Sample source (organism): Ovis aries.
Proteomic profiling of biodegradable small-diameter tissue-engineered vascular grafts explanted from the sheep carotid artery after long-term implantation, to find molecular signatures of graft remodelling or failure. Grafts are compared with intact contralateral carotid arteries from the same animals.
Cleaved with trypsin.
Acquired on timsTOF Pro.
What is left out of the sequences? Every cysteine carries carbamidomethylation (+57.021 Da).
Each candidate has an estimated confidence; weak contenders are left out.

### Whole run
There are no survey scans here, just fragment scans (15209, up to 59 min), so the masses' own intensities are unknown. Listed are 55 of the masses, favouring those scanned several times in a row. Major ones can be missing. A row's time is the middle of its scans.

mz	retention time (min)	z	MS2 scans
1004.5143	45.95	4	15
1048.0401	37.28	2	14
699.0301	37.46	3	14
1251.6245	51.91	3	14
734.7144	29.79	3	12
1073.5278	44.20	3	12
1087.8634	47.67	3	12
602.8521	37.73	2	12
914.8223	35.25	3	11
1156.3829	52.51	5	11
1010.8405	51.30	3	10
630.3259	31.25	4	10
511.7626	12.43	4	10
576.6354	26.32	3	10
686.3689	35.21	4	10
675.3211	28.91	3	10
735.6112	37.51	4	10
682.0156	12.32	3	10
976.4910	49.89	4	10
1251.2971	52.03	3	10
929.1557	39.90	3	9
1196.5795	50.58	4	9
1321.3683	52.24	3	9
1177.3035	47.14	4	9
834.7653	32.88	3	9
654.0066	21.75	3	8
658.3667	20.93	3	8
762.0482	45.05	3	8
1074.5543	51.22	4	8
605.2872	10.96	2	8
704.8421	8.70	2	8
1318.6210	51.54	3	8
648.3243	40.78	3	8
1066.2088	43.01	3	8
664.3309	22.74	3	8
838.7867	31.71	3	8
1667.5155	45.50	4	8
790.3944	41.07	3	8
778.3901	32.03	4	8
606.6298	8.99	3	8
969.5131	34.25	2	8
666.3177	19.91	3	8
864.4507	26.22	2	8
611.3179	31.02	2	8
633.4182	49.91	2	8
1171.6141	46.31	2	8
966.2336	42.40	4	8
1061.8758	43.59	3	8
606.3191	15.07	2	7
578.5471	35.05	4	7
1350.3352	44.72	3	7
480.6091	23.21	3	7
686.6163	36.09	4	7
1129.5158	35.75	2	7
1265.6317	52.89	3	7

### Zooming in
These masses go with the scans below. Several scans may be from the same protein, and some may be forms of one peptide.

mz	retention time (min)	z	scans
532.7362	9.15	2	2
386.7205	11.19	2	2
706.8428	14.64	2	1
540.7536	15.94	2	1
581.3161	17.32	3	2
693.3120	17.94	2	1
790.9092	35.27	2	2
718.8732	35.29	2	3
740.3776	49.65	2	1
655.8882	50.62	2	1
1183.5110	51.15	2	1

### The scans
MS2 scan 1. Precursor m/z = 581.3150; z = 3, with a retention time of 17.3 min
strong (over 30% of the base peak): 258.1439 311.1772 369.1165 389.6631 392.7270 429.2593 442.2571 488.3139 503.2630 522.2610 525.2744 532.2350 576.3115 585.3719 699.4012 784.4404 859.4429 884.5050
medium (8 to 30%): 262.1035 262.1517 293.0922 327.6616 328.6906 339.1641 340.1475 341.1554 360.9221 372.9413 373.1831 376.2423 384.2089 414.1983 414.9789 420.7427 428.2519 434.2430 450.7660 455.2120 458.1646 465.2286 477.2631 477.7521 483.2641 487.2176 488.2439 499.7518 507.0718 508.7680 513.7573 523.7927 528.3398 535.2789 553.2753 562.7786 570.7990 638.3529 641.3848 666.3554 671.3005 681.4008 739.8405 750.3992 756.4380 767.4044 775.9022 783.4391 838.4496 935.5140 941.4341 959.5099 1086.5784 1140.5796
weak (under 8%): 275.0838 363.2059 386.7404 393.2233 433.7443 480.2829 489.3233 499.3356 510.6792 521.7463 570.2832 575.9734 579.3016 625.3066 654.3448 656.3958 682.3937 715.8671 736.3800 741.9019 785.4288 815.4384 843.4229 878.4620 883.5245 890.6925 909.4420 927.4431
Candidate peptides:
  RKELEQVCNPIISR (99%)
Peak identities: 262.1517: y2 | 488.3139: y4 | 585.3719: y5 | 699.4012: y6 | 859.4429: y7 | 1086.5784: y9 | 328.6906: b5²⁺ | 784.4404: b6 | 392.7270: b6²⁺ | 442.2571: b7²⁺ | 522.2610: b8²⁺ | 579.3016: b9²⁺ | 681.4008: y6-H2O | 682.3937: y6-NH3 | 535.2789: y9-NH3²⁺ | 638.3529: b5-H2O | 767.4044: b6-NH3 | 384.2089: b6-NH3²⁺ | 433.7443: b7-NH3²⁺ | 513.7573: b8-NH3²⁺ | 570.2832: b9-H2O²⁺ | 775.9022: b13-NH3²⁺ | 756.4380: a6

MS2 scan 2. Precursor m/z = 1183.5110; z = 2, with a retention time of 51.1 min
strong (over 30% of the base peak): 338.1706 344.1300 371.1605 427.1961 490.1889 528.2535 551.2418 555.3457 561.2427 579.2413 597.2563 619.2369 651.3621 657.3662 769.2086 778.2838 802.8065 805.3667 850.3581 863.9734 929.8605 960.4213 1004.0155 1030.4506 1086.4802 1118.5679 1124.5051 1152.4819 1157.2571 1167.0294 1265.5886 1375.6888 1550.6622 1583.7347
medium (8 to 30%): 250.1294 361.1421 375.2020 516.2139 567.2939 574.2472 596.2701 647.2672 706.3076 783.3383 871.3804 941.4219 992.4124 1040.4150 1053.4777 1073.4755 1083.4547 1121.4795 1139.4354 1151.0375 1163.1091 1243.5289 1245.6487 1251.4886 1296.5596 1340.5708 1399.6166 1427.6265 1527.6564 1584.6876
Candidate peptides:
  IYINFCDMNAANVGWN[Deamidated]GSTFA (85%)
Peak identities: 338.1706: y3 | 597.2563: y6 | 783.3383: y7 | 1053.4777: y10 | 1124.5051: y11 | 651.3621: b5 | 1427.6265: b12 | 1583.7347: b14 | 579.2413: y6-H2O | 1040.4150: b8-NH3 | 1296.5596: b11-NH3

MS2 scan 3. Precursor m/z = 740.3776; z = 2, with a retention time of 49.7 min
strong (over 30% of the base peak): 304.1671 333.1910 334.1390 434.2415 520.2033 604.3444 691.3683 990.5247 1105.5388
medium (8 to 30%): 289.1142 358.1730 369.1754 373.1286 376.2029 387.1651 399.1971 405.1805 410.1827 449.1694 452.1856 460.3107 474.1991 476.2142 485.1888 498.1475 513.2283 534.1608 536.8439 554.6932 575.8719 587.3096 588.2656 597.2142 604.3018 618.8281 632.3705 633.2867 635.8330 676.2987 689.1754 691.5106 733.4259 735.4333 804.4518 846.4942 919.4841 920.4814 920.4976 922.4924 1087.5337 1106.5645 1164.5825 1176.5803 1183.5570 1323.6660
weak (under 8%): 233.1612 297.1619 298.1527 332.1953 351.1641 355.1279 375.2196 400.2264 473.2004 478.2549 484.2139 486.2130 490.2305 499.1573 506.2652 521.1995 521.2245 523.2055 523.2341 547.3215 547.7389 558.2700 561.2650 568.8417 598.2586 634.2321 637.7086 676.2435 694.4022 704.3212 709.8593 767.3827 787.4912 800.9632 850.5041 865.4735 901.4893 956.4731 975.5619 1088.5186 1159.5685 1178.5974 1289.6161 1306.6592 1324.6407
Candidate peptides:
  [Carbamyl]-IFADADLSGITGTR (85%)
Peak identities: 333.1910: y3 | 434.2415: y4 | 547.3215: y5 | 604.3444: y6 | 691.3683: y7 | 804.4518: y8 | 919.4841: y9 | 990.5247: y10 | 1105.5388: y11 | 1176.5803: y12 | 1323.6660: y13 | 304.1671: b2 | 490.2305: b4 | 561.2650: b5 | 676.2987: b6 | 587.3096: y6-NH3 | 901.4893: y9-H2O | 1087.5337: y11-H2O | 1088.5186: y11-NH3 | 1159.5685: y12-NH3 | 334.1390: int FAD | 405.1805: int FADA

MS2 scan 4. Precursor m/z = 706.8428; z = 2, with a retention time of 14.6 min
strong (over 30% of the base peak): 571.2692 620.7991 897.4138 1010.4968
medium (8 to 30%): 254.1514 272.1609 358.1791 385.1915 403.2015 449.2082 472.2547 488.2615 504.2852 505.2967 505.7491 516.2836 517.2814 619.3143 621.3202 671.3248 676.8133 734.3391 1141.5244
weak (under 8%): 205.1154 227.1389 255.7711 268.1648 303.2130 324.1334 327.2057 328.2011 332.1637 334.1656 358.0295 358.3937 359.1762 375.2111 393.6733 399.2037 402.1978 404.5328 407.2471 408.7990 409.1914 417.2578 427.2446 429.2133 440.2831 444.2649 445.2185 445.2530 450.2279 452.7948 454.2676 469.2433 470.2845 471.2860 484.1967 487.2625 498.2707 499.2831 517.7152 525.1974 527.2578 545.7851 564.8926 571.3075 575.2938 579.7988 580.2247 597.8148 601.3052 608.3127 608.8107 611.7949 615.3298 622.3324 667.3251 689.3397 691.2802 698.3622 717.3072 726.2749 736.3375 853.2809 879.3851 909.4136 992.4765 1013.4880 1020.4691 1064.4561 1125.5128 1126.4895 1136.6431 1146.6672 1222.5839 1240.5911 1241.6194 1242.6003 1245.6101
Candidate peptides:
  ATVMLYDDSNKR (99%)
Peak identities: 303.2130: y2 | 417.2578: y3 | 504.2852: y4 | 619.3143: y5 | 734.3391: y6 | 897.4138: y7 | 449.2082: y7²⁺ | 1010.4968: y8 | 505.7491: y8²⁺ | 1141.5244: y9 | 571.2692: y9²⁺ | 1240.5911: y10 | 620.7991: y10²⁺ | 671.3248: y11²⁺ | 272.1609: b3 | 403.2015: b4 | 516.2836: b5 | 909.4136: b8 | 487.2625: y4-NH3 | 601.3052: y5-H2O | 717.3072: y6-NH3 | 879.3851: y7-H2O | 992.4765: y8-H2O | 1222.5839: y10-H2O | 611.7949: y10-H2O²⁺ | 254.1514: b3-H2O | 385.1915: b4-H2O | 498.2707: b5-H2O | 332.1637: int TVM

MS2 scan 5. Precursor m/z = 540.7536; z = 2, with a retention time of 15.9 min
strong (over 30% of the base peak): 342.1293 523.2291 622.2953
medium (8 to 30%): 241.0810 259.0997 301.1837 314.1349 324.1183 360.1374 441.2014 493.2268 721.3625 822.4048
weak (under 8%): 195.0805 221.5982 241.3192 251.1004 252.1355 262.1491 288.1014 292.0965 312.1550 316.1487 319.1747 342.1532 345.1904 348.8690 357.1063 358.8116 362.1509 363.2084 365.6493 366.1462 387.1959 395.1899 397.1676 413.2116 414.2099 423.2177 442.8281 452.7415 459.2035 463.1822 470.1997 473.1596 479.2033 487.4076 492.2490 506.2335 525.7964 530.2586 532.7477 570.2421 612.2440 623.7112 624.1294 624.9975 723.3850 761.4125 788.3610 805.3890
Candidate peptides:
  [Acetyl]-SETVVCTSR (99%)
Peak identities: 262.1491: y2 | 523.2291: y4 | 622.2953: y5 | 721.3625: y6 | 822.4048: y7 | 360.1374: b3 | 459.2035: b4 | 345.1904: y3-H2O | 805.3890: y7-NH3 | 241.0810: b2-H2O | 342.1293: b3-H2O | 441.2014: b4-H2O

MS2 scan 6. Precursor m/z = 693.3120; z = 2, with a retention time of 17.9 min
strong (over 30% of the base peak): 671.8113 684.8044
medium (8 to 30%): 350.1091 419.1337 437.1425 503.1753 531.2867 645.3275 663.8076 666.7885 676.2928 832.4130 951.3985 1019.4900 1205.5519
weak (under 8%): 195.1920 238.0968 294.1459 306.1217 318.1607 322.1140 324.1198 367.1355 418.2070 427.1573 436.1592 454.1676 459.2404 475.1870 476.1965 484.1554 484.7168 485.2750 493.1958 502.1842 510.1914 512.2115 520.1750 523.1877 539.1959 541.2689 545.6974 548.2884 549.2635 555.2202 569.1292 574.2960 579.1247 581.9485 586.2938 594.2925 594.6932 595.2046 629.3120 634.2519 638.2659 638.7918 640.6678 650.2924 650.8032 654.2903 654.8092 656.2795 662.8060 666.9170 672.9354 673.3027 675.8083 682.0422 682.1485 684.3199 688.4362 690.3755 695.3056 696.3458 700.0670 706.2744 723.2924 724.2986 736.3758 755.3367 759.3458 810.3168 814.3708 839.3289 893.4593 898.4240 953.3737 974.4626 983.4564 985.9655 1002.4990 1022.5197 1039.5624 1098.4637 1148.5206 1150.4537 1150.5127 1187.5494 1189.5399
Candidate peptides:
  [Carbamyl]-HGESTWNLENR (85%)
Peak identities: 418.2070: y3 | 531.2867: y4 | 645.3275: y5 | 1019.4900: y8 | 1148.5206: y9 | 1205.5519: y10 | 238.0968: b2 | 367.1355: b3 | 454.1676: b4 | 555.2202: b5 | 484.7168: b8²⁺ | 814.3708: y6-NH3 | 1187.5494: y10-H2O | 436.1592: b4-H2O | 723.2924: b6-H2O | 951.3985: b8-NH3 | 476.1965: b8-NH3²⁺ | 684.3199: parent-H2O²⁺ | 684.8044: parent-NH3²⁺

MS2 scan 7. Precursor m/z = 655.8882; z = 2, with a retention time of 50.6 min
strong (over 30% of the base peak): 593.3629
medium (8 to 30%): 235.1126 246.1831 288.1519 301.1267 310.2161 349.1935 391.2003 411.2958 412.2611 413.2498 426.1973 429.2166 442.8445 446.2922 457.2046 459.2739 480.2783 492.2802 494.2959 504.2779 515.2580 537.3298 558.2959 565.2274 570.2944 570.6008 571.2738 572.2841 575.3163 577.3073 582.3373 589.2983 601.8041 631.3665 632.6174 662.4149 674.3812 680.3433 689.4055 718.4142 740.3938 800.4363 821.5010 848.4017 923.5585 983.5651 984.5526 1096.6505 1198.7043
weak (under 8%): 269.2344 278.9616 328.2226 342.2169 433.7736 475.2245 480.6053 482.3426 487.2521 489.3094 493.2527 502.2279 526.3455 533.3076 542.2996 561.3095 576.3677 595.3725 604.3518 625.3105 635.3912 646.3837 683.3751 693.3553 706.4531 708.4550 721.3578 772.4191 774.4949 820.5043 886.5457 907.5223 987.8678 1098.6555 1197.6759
Candidate peptides:
  LTLYNLLAYVK (99%)
Peak identities: 246.1831: y2 | 480.2783: y4 | 593.3629: y5 | 706.4531: y6 | 820.5043: y7 | 983.5651: y8 | 492.2802: y8²⁺ | 1096.6505: y9 | 1197.6759: y10 | 328.2226: b3 | 718.4142: b6 | 310.2161: b3-H2O | 391.2003: int LYN

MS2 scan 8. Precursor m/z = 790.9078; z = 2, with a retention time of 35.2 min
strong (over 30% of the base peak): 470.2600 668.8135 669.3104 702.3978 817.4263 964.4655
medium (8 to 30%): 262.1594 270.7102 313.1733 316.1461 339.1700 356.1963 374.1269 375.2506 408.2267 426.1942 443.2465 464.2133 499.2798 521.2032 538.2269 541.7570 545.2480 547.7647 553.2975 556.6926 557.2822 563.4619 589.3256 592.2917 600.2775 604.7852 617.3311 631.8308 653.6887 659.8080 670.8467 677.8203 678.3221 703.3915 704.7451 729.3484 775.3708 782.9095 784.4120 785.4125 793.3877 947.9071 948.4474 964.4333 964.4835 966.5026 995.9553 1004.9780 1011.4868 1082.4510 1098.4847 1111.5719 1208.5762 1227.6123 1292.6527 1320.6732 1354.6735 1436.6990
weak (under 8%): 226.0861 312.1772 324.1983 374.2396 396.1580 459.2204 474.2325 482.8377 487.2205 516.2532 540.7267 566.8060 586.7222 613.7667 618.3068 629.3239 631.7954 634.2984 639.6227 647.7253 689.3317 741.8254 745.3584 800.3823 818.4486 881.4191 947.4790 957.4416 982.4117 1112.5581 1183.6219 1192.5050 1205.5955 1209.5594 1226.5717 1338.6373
Candidate peptides:
  LLQDFFN[Deamidated]GRDLNK (98%)
Peak identities: 374.2396: y3 | 702.3978: y6 | 817.4263: y7 | 964.4835: y8 | 1111.5719: y9 | 1226.5717: y10 | 677.8203: y11²⁺ | 470.2600: b4 | 617.3311: b5 | 1320.6732: b11 | 800.3823: y7-NH3 | 474.2325: y8-NH3²⁺ | 547.7647: y9-NH3²⁺ | 1208.5762: y10-H2O | 1209.5594: y10-NH3 | 604.7852: y10-H2O²⁺ | 668.8135: y11-H2O²⁺ | 669.3104: y11-NH3²⁺ | 538.2269: int QDFF

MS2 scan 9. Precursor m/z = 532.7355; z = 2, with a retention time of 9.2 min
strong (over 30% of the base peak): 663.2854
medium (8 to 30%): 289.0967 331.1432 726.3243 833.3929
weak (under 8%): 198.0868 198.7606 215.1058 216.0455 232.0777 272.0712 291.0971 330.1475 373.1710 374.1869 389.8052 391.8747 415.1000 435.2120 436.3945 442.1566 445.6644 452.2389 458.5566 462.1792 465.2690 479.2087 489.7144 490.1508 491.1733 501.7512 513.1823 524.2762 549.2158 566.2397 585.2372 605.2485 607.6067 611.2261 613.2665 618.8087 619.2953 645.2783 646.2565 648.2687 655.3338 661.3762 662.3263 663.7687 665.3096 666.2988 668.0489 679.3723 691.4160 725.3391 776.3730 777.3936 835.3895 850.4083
Candidate peptides:
  ACGLPSGSCR (99%)
Peak identities: 479.2087: y4 | 566.2397: y5 | 663.2854: y6 | 776.3730: y7 | 833.3929: y8 | 232.0777: b2 | 289.0967: b3 | 462.1792: y4-NH3 | 549.2158: y5-NH3 | 645.2783: y6-H2O | 646.2565: y6-NH3 | 331.1432: int CGL

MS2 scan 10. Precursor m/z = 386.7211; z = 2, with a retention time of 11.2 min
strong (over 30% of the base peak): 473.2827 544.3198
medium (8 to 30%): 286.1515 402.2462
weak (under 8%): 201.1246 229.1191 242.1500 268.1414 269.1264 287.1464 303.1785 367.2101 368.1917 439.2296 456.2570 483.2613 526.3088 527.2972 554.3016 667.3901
Candidate peptides:
  DLAAVQR (85%)
Peak identities: 303.1785: y2 | 402.2462: y3 | 473.2827: y4 | 544.3198: y5 | 229.1191: b2 | 286.1515: y2-NH3 | 456.2570: y4-NH3 | 527.2972: y5-NH3 | 201.1246: a2 | 242.1500: int AAV

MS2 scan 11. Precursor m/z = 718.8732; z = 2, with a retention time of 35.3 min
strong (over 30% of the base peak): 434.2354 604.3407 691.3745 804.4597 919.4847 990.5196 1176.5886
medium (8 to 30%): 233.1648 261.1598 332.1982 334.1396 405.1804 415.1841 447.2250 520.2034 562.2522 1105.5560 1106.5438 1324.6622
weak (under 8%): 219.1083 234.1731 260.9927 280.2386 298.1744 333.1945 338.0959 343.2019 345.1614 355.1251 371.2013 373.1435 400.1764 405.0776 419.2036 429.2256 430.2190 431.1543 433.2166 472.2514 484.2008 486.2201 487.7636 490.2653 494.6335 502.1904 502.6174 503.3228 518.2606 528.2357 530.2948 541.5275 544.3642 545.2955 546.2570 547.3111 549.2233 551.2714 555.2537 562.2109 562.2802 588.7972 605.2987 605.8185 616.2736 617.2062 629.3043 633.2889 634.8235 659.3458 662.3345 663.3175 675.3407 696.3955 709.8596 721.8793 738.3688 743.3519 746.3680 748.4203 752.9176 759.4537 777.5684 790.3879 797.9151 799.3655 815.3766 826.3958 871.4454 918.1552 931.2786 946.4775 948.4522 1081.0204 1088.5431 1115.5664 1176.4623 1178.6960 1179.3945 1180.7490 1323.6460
Compared with scan 3, the neutral mass is about 43.01 Da lighter. The peaks in common include scan 3's y6, y7, y8, y9, y10, y11, y12 and y13. Shifted by that mass: that scan's b2 to 261.1598, b4 to 447.2250, b5 to 518.2606, b6 to 633.2889.
Candidate peptides:
  IFADADLSGITGTR (99%)
Peak identities: 333.1945: y3 | 434.2354: y4 | 604.3407: y6 | 691.3745: y7 | 804.4597: y8 | 919.4847: y9 | 990.5196: y10 | 1105.5560: y11 | 1176.5886: y12 | 588.7972: y12²⁺ | 1323.6460: y13 | 662.3345: y13²⁺ | 261.1598: b2 | 332.1982: b3 | 447.2250: b4 | 518.2606: b5 | 633.2889: b6 | 746.3680: b7 | 530.2948: y5-NH3 | 233.1648: a2 | 490.2653: a5 | 709.8596: parent-H2O²⁺ | 334.1396: int FAD | 405.1804: int FADA | 415.1841: int DADL

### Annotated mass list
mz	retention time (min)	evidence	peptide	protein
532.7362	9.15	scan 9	ACGLPSGSCR	Peptide-methionine (R)-S-oxide reductase (A0A836AKJ3)
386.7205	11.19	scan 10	DLAAVQR	Transgelin (A0A6P3EA80)
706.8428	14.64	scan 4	ATVMLYDDSNKR	VASP
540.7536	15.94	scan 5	[Acetyl]-SETVVCTSR	VASP
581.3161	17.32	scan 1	RKELEQVCNPIISR	HSP70
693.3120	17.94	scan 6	[Carbamyl]-HGESTWNLENR	PGAM1
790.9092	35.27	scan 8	LLQDFFN[Deamidated]GRDLNK	HSP70
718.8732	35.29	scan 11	IFADADLSGITGTR	Uncharacterized protein (A0AC11BCX1)
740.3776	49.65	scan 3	[Carbamyl]-IFADADLSGITGTR	Uncharacterized protein (A0AC11BCX1)
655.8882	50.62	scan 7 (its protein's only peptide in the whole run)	LTLYNLLAYVK	IFIT5 (rests on one peptide)
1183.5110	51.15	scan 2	IYINFCDMNAANVGWN[Deamidated]GSTFA	MIF

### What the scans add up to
- Scans 1 and 8: 2 peptides of Heat shock 70 kDa protein (HSP70, A0A5A4U680). These scans cover residues 349-361 and 596-609 of its 641 residues.
- Scans 4 and 5: 2 peptides of Vasodilator stimulated phosphoprotein (VASP, A0AC11B9K8). These scans cover residues 2-22 of its 423 residues.